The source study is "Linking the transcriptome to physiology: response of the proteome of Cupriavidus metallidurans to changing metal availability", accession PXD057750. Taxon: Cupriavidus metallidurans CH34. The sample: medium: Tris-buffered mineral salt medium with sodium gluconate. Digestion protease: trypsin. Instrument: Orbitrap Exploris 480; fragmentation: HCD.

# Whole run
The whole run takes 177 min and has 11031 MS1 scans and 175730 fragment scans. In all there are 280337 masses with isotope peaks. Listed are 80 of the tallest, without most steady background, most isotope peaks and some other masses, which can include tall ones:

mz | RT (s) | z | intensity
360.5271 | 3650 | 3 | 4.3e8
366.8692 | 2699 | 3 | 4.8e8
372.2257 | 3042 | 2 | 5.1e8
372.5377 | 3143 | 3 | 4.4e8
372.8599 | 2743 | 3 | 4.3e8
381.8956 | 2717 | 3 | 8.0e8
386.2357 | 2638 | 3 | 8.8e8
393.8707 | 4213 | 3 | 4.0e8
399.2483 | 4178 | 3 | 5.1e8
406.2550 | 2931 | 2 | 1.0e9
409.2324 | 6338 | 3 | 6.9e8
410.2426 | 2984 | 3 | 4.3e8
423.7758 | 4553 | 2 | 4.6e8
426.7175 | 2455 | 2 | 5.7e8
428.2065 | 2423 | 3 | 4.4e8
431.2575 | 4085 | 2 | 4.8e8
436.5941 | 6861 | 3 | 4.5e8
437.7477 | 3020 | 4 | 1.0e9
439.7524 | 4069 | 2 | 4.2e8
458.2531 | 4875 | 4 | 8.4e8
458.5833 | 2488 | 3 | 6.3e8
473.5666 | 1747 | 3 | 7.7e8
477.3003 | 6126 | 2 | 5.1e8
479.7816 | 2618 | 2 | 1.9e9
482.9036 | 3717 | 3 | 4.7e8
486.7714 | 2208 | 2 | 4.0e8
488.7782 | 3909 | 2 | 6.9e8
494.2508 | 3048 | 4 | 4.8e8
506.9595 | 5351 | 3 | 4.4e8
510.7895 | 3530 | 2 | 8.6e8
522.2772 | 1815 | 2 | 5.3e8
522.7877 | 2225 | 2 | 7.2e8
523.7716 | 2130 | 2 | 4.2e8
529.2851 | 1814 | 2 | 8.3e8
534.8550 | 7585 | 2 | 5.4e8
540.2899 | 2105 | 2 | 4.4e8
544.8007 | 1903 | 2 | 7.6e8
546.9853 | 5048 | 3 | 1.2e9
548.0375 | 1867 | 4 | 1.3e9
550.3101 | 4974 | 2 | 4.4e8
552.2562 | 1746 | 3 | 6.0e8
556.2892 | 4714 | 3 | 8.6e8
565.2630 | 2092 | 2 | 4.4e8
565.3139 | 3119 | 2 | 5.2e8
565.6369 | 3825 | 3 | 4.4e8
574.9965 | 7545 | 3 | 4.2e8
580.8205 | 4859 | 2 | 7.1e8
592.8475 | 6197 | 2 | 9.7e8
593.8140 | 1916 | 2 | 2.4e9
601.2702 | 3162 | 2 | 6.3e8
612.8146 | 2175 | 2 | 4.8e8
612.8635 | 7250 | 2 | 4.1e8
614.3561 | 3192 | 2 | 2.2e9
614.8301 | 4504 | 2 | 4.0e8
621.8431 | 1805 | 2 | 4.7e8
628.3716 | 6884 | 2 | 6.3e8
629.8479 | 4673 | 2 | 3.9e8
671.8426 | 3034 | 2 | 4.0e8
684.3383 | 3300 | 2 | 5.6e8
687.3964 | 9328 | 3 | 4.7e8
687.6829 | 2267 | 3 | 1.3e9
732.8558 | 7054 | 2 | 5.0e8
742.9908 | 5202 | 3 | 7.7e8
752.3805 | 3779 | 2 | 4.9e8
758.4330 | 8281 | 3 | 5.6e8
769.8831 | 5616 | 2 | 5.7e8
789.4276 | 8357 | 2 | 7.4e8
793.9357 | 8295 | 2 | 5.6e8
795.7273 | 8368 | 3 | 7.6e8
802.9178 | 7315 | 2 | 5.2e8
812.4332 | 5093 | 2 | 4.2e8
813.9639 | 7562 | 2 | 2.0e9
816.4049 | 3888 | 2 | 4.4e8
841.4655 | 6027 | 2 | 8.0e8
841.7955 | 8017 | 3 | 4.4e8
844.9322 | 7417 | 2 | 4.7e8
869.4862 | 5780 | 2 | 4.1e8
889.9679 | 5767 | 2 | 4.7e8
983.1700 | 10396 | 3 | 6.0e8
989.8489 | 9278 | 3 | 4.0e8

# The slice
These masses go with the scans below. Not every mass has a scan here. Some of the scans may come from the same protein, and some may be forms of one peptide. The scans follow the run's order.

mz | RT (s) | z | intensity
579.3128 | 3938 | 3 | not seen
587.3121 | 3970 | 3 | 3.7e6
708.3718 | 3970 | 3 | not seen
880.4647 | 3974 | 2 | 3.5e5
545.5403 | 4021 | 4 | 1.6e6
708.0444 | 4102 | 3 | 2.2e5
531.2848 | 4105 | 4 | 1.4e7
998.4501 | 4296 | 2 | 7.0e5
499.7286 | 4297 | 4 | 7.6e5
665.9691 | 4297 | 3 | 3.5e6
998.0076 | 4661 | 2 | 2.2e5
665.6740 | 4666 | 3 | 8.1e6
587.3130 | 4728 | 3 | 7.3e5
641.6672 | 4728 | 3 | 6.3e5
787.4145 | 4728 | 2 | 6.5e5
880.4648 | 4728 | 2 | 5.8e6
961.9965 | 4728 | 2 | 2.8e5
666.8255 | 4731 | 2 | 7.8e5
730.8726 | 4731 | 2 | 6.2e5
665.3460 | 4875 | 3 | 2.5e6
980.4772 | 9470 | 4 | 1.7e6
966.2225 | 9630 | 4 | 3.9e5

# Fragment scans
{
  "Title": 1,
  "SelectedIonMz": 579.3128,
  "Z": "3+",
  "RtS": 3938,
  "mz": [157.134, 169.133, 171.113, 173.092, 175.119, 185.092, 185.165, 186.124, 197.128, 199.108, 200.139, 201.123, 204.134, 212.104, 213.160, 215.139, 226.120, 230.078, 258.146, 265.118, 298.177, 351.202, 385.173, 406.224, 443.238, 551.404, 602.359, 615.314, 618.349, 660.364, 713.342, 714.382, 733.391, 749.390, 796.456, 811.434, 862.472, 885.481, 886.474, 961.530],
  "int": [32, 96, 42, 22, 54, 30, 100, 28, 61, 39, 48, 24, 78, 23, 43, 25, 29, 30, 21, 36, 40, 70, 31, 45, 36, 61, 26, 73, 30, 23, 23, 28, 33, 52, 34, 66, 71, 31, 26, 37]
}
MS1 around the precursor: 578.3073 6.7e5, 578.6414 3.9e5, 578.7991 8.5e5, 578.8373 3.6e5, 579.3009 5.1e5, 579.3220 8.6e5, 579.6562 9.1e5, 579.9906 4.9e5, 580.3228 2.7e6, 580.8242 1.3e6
Sequence: VLAKPSEAEPVTYFGK, probability 90%
Assigned peaks: 204.134: y2; 351.202: y3; 615.314: y5; 714.382: y6; 811.434: y7; 406.224: y7++; 213.160: b2; 796.456: b8; 186.124: y2-H2O; 185.165: a2; 298.177: internal PVT; 385.173: internal PSEA

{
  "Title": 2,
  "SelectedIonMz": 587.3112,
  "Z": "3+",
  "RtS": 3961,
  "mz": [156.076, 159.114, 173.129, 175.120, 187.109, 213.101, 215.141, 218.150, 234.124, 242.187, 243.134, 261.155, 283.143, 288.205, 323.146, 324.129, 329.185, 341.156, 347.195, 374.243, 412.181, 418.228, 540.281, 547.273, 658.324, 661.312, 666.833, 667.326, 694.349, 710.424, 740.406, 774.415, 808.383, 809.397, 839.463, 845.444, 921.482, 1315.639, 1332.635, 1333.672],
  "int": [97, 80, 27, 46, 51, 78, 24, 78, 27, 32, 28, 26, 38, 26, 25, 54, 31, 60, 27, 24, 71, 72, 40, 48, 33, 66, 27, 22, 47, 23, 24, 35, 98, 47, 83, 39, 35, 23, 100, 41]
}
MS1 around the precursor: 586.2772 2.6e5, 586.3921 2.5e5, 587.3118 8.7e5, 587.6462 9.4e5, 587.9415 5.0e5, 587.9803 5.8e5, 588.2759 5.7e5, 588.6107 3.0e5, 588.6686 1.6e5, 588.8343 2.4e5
Sequence: VSLKPGQEINFEAEAK, probability 99%
Assigned peaks: 218.150: y2; 347.195: y3; 418.228: y4; 547.273: y5; 694.349: y6; 808.383: y7; 921.482: y8; 1332.635: y12; 666.833: y12++; 187.109: b2; 710.424: b7; 839.463: b8; 329.185: y3-H2O; 1315.639: y12-NH3; 658.324: y12-NH3++; 159.114: a2; 215.141: internal EI-CO; 242.187: internal LK; 243.134: internal EI; 283.143: internal PGQ; 412.181: internal PGQE

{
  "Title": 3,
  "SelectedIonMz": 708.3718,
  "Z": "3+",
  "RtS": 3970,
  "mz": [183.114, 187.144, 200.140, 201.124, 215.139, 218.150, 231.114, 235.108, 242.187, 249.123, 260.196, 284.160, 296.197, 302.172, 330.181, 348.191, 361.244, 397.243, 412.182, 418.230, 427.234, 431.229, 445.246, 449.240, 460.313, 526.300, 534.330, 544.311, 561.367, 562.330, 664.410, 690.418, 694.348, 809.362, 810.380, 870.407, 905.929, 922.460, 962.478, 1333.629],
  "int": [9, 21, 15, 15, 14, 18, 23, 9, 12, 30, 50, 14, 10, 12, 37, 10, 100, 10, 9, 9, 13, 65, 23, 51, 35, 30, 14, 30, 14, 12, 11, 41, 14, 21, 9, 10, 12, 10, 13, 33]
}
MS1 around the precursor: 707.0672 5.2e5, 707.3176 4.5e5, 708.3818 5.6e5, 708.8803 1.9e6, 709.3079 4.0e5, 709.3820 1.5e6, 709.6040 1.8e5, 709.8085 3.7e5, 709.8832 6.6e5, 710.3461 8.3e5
Compared with scan 2, the neutral mass is about 363.18 Da heavier. Recurring here: that scan's y2, y4 and y6.
Sequence: KAYVSLKPGQEIN(deam)FEAEAK, probability 90%
Assigned peaks: 218.150: y2; 418.230: y4; 694.348: y6; 809.362: y7; 922.460: y8; 1333.629: y12; 962.478: y17++; 200.140: b2; 201.124: y2-NH3; 183.114: b2-NH3; 445.246: b4-NH3; 412.182: internal PGQE

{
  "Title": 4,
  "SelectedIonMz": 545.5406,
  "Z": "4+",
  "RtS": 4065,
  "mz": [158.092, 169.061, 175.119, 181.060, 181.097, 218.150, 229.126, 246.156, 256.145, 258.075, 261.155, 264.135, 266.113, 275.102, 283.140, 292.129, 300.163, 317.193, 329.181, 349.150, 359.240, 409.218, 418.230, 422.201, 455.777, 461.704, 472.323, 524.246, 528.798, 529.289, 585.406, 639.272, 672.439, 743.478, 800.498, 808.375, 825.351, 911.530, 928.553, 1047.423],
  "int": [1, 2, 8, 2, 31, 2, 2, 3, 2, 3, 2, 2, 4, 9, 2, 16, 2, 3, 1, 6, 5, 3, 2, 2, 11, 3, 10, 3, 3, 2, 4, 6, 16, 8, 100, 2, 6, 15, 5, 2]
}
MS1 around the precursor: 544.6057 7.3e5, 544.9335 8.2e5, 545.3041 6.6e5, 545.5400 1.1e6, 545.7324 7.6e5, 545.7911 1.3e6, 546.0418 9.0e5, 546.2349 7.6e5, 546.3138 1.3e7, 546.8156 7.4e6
Sequence: KAYVSLK(cam)PGQEINFEAEAK, probability 15%; or K(cam)AYVSLKPGQEINFEAEAK, probability 15%; or (cam)-KAYVSLKPGQEINFEAEAK, probability 5%
Assigned peaks (top candidate): 218.150: y2; 418.230: y4; 808.375: y7; 329.181: y3-H2O

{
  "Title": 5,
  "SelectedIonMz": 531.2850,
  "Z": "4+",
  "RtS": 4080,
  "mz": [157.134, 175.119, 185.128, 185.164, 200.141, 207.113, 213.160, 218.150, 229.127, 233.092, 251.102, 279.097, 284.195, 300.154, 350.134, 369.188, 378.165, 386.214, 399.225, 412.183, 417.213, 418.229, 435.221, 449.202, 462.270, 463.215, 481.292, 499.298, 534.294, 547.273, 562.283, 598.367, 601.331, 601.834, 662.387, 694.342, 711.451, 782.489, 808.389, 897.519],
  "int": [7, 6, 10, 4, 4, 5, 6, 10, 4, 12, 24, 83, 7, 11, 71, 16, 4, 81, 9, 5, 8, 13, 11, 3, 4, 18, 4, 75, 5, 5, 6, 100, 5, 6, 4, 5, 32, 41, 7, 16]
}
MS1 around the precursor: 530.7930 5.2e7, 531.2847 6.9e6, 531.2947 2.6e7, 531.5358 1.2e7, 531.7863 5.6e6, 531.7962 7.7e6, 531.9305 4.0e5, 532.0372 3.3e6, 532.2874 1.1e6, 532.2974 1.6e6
Relative to scan 3, this peptide measures about 0.98 Da lighter. The peaks in common include scan 3's b2, y2, y4 and y6. Moved by the same mass: scan 3's y7 to 808.389.
Sequence: KAYVSLKPGQEINFEAEAK, probability 90%
Assigned peaks: 218.150: y2; 418.229: y4; 547.273: y5; 694.342: y6; 808.389: y7; 200.141: b2; 462.270: b4; 662.387: b6; 601.331: b11++; 601.834: b11++ iso1
Likely co-fragmented peptide: YDALVIPGGR/2 at m/z 530.79, with 175.119: y1; 279.097: b2; 350.134: b3; 386.214: y4; 463.215: b4; 499.298: y5; 562.283: b5; 598.367: y6; 711.451: y7; 782.489: y8; 897.519: y9

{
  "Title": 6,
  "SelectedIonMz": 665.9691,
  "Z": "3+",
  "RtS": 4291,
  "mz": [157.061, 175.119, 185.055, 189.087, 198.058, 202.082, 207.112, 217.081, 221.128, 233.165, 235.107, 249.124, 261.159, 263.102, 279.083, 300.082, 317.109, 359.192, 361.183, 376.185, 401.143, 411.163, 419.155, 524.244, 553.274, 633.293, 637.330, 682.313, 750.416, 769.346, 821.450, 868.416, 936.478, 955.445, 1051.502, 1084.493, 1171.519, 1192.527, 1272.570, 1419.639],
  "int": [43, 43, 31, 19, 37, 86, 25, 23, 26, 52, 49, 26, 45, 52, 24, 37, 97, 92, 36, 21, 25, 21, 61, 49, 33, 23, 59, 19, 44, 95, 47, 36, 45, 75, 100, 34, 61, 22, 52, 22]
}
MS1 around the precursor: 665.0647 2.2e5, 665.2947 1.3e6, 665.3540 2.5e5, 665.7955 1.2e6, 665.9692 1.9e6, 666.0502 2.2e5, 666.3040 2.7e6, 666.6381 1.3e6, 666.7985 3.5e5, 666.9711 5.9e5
Sequence: SNDFLFTSESVSEGHPDK, probability 99%
Assigned peaks: 359.192: y3; 553.274: y5; 682.313: y6; 769.346: y7; 868.416: y8; 955.445: y9; 1084.493: y10; 1171.519: y11; 1272.570: y12; 1419.639: y13; 202.082: b2; 317.109: b3; 185.055: b2-NH3; 300.082: b3-NH3; 189.087: internal TS; 217.081: internal SE; 221.128: internal FT-CO; 233.165: internal FL-CO; 235.107: internal DF-CO; 249.124: internal FT; 261.159: internal FL; 263.102: internal DF; 376.185: internal DFL; 411.163: internal SEGH

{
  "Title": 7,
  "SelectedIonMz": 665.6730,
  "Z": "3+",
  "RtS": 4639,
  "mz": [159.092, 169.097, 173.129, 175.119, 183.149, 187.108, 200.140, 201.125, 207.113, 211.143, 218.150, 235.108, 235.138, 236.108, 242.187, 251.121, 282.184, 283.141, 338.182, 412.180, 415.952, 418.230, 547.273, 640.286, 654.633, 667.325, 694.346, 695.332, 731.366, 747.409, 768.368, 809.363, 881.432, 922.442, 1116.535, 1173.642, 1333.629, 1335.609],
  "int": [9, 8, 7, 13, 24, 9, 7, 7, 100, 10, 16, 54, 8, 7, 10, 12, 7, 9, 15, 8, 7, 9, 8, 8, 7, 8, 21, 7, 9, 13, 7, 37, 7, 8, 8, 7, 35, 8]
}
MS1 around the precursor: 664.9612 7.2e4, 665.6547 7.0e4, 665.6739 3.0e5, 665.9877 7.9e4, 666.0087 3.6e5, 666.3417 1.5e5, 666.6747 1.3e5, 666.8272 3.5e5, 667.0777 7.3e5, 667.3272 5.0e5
Relative to scan 3, the neutral mass is about 128.10 Da lighter. Recurring here: scan 3's y2, y4, y6, y7 and y12.
Sequence: AYVSLKPGQEIN(deam)FEAEAK, probability 98%
Assigned peaks: 218.150: y2; 418.230: y4; 547.273: y5; 694.346: y6; 809.363: y7; 1333.629: y12; 667.325: y12++; 731.366: y13++; 235.108: b2; 200.140: y2-H2O; 201.125: y2-NH3; 207.113: a2; 169.097: internal VS-H2O; 187.108: internal VS; 242.187: internal LK; 283.141: internal PGQ; 412.180: internal PGQE

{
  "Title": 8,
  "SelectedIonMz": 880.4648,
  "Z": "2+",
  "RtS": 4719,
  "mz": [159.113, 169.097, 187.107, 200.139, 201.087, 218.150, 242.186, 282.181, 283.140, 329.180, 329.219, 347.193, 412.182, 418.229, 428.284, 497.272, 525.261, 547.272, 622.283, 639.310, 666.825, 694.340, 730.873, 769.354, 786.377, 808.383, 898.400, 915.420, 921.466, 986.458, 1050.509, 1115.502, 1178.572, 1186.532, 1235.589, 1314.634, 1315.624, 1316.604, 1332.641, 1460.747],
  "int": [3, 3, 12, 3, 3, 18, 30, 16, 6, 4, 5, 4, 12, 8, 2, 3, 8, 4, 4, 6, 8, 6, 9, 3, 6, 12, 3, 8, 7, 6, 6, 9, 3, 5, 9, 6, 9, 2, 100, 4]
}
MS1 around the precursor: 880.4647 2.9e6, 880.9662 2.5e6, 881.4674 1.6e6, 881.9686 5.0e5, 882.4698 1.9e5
Same neutral mass as scan 2, at another charge, but 13 min later. Recurring here: that scan's y3, y4, y5, y6, y7, y8, y12 and y12++.
Sequence: VSLKPGQEINFEAEAK, probability 99%
Assigned peaks: 218.150: y2; 347.193: y3; 418.229: y4; 547.272: y5; 694.340: y6; 808.383: y7; 921.466: y8; 1050.509: y9; 1178.572: y10; 1235.589: y11; 1332.641: y12; 666.825: y12++; 1460.747: y13; 730.873: y13++; 187.107: b2; 428.284: b4; 200.139: y2-H2O; 329.180: y3-H2O; 1314.634: y12-H2O; 1315.624: y12-NH3; 169.097: b2-H2O; 282.181: b3-H2O; 159.113: a2; 201.087: internal EA; 242.186: internal LK; 283.140: internal PGQ; 329.219: internal SLK; 412.182: internal PGQE; 639.310: internal PGQEIN

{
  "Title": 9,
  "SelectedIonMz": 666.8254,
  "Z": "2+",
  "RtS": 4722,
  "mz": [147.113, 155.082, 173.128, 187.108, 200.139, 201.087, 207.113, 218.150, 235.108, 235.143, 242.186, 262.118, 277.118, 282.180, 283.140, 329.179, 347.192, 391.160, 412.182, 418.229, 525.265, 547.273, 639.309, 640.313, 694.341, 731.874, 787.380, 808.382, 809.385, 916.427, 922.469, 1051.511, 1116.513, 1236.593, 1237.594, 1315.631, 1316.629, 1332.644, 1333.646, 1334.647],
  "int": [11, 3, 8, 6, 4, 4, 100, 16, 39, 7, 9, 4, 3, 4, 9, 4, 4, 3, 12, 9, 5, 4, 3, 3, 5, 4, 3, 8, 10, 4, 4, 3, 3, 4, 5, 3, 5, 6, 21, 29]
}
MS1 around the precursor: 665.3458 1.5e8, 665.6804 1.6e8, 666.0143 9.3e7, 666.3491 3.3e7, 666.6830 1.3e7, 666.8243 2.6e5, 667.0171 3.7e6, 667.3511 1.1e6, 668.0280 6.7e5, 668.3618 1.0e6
Compared with scan 2, the neutral mass is about 427.28 Da lighter. Recurring here: that scan's y2, y3, y4, y5, y6 and y7. Moved by the same mass: scan 2's b7 to 283.140 (b3 here), b8 to 412.182 (b4 here).
Sequence: PGQEINFEAEAK, probability 99%
Assigned peaks: 147.113: y1; 218.150: y2; 347.192: y3; 418.229: y4; 547.273: y5; 694.341: y6; 808.382: y7; 155.082: b2; 283.140: b3; 412.182: b4; 525.265: b5; 639.309: b6; 200.139: y2-H2O; 329.179: y3-H2O; 1332.644: p; 391.160: internal NFE

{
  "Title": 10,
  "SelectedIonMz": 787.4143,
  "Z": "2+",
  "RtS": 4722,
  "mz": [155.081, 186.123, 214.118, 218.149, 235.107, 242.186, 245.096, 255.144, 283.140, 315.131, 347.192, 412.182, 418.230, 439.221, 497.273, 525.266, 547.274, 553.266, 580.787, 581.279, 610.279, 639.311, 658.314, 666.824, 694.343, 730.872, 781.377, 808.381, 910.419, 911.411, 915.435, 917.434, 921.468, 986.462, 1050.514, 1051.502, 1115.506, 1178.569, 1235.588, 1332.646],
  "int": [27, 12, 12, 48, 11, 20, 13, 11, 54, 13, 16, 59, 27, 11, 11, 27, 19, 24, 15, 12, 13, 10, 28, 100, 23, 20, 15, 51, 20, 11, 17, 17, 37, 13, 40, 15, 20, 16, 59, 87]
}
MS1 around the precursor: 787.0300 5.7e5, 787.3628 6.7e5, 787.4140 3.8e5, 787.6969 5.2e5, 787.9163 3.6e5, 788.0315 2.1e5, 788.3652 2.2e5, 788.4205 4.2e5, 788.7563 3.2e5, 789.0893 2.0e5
Compared with scan 2, the neutral mass is about 186.10 Da lighter. Recurring here: that scan's y3, y4, y5, y6, y7, y8, y12 and y12++.
Sequence: LKPGQEINFEAEAK, probability 99%
Assigned peaks: 218.149: y2; 347.192: y3; 418.230: y4; 547.274: y5; 694.343: y6; 808.381: y7; 921.468: y8; 1050.514: y9; 1178.569: y10; 1235.588: y11; 1332.646: y12; 666.824: y12++; 730.872: y13++; 242.186: b2; 580.787: y10-H2O++; 581.279: y10-NH3++; 658.314: y12-NH3++; 155.081: internal PG; 283.140: internal PGQ; 315.131: internal GQE; 412.182: internal PGQE; 525.266: internal PGQEI; 639.311: internal PGQEIN

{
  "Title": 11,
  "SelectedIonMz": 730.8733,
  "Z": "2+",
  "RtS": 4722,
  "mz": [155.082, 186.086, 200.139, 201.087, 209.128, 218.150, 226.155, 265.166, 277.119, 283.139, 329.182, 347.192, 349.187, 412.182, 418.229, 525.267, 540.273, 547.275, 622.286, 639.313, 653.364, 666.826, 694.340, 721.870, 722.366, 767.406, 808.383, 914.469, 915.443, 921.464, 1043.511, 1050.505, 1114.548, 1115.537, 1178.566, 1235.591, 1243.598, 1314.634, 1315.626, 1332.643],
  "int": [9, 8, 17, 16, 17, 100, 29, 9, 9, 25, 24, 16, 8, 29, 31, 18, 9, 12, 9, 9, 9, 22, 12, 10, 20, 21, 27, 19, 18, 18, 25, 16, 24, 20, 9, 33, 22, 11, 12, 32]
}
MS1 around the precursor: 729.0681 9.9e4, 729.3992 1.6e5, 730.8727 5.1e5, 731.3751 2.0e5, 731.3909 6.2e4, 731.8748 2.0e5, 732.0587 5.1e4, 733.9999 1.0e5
Compared with scan 10, the neutral mass is about 113.08 Da lighter. Recurring here: that scan's y6, y7, y8, y9, y10, y11, y12 and y12++.
Sequence: KPGQEINFEAEAK, probability 99%
Assigned peaks: 218.150: y2; 347.192: y3; 418.229: y4; 547.275: y5; 694.340: y6; 808.383: y7; 921.464: y8; 1050.505: y9; 1178.566: y10; 1235.591: y11; 1332.643: y12; 666.826: y12++; 226.155: b2; 540.273: b5; 653.364: b6; 767.406: b7; 914.469: b8; 1043.511: b9; 1114.548: b10; 1243.598: b11; 1314.634: b12; 200.139: y2-H2O; 329.182: y3-H2O; 1315.626: y12-NH3; 209.128: b2-NH3; 265.166: b3-H2O; 721.870: p-H2O++; 722.366: p-NH3++; 155.082: internal PG; 186.086: internal GQ; 201.087: internal EA; 277.119: internal FE; 283.139: internal PGQ; 412.182: internal PGQE; 525.267: internal PGQEI; 639.313: internal PGQEIN

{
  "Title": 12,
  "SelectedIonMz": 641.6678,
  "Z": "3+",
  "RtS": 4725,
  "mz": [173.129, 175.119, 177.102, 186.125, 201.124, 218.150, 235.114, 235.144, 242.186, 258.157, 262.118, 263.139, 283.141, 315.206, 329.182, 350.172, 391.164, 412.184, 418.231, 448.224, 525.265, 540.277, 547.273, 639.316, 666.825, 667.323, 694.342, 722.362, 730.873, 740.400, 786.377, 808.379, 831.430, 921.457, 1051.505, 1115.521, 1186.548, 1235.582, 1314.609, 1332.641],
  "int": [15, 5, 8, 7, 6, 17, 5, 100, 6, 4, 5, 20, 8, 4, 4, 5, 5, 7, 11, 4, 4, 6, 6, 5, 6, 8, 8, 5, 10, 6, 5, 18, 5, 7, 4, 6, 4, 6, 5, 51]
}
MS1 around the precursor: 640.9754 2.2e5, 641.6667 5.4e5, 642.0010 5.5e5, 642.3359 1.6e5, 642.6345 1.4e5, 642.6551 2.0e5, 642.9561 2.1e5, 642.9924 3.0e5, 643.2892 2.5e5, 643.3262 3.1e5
Compared with scan 8, the neutral mass is about 163.07 Da heavier. The two peak together, so the shorter may have broken off the longer in the ion source. The peaks in common include that scan's y4, y5, y6, y7, y11, y12, y12++ and y13++. Moved by the same mass: scan 8's b2 to 350.172 (b3 here).
Sequence: YVSLKPGQEINFEAEAK, probability 99%
Assigned peaks: 218.150: y2; 418.231: y4; 547.273: y5; 694.342: y6; 808.379: y7; 1235.582: y11; 1332.641: y12; 666.825: y12++; 730.873: y13++; 263.139: b2; 350.172: b3; 201.124: y2-NH3; 329.182: y3-H2O; 722.362: y13-NH3++; 235.144: a2; 242.186: internal LK; 262.118: internal NF; 283.141: internal PGQ; 391.164: internal NFE; 412.184: internal PGQE; 525.265: internal PGQEI; 667.323: y12++ iso1

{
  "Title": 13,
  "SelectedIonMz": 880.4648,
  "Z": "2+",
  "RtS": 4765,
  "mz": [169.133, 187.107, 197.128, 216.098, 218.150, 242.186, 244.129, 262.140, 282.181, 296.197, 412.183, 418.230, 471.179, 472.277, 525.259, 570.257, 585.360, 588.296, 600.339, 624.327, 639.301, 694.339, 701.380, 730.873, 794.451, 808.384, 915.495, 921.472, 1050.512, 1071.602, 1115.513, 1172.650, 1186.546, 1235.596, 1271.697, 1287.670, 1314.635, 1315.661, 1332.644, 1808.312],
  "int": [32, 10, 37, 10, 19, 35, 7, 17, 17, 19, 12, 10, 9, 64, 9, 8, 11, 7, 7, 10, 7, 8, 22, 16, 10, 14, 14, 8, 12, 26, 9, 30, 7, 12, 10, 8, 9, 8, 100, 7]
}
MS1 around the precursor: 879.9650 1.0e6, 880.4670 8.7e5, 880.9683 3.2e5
Same precursor as scan 8. Shared peaks include scan 8's y4, y6, y7, y8, y9, y11, y12 and y13++.
Sequence: VSLKPGQEINFEAEAK, probability 99%
Assigned peaks: 218.150: y2; 418.230: y4; 694.339: y6; 808.384: y7; 921.472: y8; 1050.512: y9; 1235.596: y11; 1332.644: y12; 730.873: y13++; 187.107: b2; 1314.635: y12-H2O; 282.181: b3-H2O; 412.183: internal PGQE

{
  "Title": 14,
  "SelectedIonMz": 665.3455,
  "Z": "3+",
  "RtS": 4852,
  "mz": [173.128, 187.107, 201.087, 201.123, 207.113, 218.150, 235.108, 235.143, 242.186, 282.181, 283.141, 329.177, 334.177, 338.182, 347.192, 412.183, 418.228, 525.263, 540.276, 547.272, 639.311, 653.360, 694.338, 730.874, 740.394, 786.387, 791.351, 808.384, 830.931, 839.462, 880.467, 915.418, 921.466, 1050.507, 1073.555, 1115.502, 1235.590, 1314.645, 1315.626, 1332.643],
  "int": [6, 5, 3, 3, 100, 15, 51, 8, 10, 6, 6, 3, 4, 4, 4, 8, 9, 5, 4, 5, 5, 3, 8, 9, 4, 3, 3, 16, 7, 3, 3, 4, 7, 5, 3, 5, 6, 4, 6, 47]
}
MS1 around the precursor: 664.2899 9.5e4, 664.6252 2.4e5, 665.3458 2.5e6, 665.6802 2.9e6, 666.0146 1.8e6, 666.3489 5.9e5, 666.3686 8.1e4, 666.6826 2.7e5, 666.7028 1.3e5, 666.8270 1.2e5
Against scan 7, the neutral mass is about 0.98 Da lighter. Recurring here: that scan's b2, y2, y4, y5 and y6. Moved by the same mass, divided by the ion's charge: scan 7's y7 to 808.384, y12 to 1332.643, y13++ to 730.874.
Sequence: AYVSLKPGQEINFEAEAK, probability 99%
Assigned peaks: 218.150: y2; 347.192: y3; 418.228: y4; 547.272: y5; 694.338: y6; 808.384: y7; 921.466: y8; 1050.507: y9; 1235.590: y11; 1332.643: y12; 730.874: y13++; 830.931: y15++; 880.467: y16++; 235.108: b2; 334.177: b3; 1073.555: b10; 201.123: y2-NH3; 329.177: y3-H2O; 791.351: y7-NH3; 1314.645: y12-H2O; 1315.626: y12-NH3; 207.113: a2; 187.107: internal VS; 201.087: internal EA; 242.186: internal LK; 283.141: internal PGQ; 412.183: internal PGQE; 525.263: internal PGQEI; 639.311: internal PGQEIN

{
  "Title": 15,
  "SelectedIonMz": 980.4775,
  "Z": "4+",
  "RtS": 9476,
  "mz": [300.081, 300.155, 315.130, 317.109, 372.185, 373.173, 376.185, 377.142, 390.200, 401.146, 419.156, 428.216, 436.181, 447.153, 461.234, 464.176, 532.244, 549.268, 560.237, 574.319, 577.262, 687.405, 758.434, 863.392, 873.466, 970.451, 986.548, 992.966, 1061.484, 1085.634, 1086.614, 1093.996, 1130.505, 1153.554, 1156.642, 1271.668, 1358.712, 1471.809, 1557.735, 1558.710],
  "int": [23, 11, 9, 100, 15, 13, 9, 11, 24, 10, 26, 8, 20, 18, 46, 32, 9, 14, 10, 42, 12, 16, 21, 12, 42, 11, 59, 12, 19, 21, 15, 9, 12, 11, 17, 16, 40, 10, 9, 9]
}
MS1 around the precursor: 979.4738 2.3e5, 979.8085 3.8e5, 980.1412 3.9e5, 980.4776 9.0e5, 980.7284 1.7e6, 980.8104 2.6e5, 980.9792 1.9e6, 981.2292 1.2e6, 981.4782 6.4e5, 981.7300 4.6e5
Sequence: SNDFLFTSESVSEGHPDK(cam)VADQISDAVLDAILAQDK, probability 25%; or SNDFLFTSESVSEGH(cam)PDKVADQISDAVLDAILAQDK, probability 5%
Assigned peaks (top candidate): 390.200: y3; 461.234: y4; 574.319: y5; 687.405: y6; 758.434: y7; 873.466: y8; 986.548: y9; 1085.634: y10; 1156.642: y11; 1271.668: y12; 1358.712: y13; 1471.809: y14; 317.109: b3; 464.176: b4; 577.262: b5; 1153.554: b32+++; 372.185: y3-H2O; 373.173: y3-NH3; 300.081: b3-NH3; 447.153: b4-NH3; 560.237: b5-NH3; 1093.996: b20-H2O++; 436.181: a4; 549.268: a5; 300.155: internal LDA; 315.130: internal ADQ; 376.185: internal DFL; 377.142: internal NDF; 428.216: internal ADQI

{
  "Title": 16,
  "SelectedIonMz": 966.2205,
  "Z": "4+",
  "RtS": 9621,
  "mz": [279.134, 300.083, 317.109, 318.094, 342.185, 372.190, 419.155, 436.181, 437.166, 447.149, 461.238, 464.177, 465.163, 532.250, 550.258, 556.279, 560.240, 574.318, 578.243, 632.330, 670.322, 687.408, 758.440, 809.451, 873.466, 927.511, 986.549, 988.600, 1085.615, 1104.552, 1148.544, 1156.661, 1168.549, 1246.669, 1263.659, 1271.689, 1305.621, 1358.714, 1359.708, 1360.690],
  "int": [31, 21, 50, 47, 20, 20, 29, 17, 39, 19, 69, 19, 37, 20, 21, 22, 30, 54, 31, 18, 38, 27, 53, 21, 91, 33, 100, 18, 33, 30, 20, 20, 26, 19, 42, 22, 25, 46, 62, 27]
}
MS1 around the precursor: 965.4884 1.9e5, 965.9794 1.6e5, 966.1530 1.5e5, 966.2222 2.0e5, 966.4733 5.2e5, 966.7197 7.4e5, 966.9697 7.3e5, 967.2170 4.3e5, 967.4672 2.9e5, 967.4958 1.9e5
Sequence: SNDFLFTSESVSEGHPDKVADQISDAVLDAILAQDK, probability 90%
Assigned peaks: 461.238: y4; 574.318: y5; 687.408: y6; 758.440: y7; 873.466: y8; 986.549: y9; 1085.615: y10; 1156.661: y11; 1271.689: y12; 1358.714: y13; 317.109: b3; 464.177: b4; 372.190: y3-H2O; 300.083: b3-NH3; 447.149: b4-NH3; 560.240: b5-NH3; 436.181: a4; 1359.708: y13 iso1

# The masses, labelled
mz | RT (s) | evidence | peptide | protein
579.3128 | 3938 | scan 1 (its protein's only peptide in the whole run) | VLAKPSEAEPVTYFGK | cyoA (rests on one peptide)
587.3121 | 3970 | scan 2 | VSLKPGQEINFEAEAK | rplW
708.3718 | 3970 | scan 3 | KAYVSLKPGQEIN(deam)FEAEAK | rplW
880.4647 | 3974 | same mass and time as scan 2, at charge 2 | VSLKPGQEINFEAEAK | rplW
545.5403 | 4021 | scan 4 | KAYVSLK(cam)PGQEINFEAEAK (only a guess) | rplW, if the peptide is right
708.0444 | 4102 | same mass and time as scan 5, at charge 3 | KAYVSLKPGQEINFEAEAK | rplW
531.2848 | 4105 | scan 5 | KAYVSLKPGQEINFEAEAK | rplW
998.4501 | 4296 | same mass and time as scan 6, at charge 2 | SNDFLFTSESVSEGHPDK | metK
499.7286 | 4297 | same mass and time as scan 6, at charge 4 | SNDFLFTSESVSEGHPDK | metK
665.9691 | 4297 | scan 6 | SNDFLFTSESVSEGHPDK | metK
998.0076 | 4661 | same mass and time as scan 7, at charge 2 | AYVSLKPGQEIN(deam)FEAEAK | rplW
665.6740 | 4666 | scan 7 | AYVSLKPGQEIN(deam)FEAEAK | rplW
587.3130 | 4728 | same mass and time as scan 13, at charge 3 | VSLKPGQEINFEAEAK | rplW
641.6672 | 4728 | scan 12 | YVSLKPGQEINFEAEAK | rplW
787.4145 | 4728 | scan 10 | LKPGQEINFEAEAK | rplW
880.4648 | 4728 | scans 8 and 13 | VSLKPGQEINFEAEAK | rplW
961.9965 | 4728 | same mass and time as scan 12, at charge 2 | YVSLKPGQEINFEAEAK | rplW
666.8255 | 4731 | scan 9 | PGQEINFEAEAK | rplW
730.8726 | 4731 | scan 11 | KPGQEINFEAEAK | rplW
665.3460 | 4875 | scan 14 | AYVSLKPGQEINFEAEAK | rplW
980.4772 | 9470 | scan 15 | SNDFLFTSESVSEGHPDK(cam)VADQISDAVLDAILAQDK (only a guess) | metK, if the peptide is right
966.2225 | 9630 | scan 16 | SNDFLFTSESVSEGHPDKVADQISDAVLDAILAQDK | metK

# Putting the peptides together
- Scans 2, 3, 5, 7, 8, 9, 10, 11, 12, 13 and 14: 7 peptides of Large ribosomal subunit protein uL23 (rplW, Q1LI39). These scans cover residues 86-104 of its 104 residues. Scan 4 may belong here too.
- Scans 6 and 16: 2 peptides of S-adenosylmethionine synthase (metK, Q1LS34). These scans cover residues 2-37 of its 387 residues. Scan 15 may belong here too.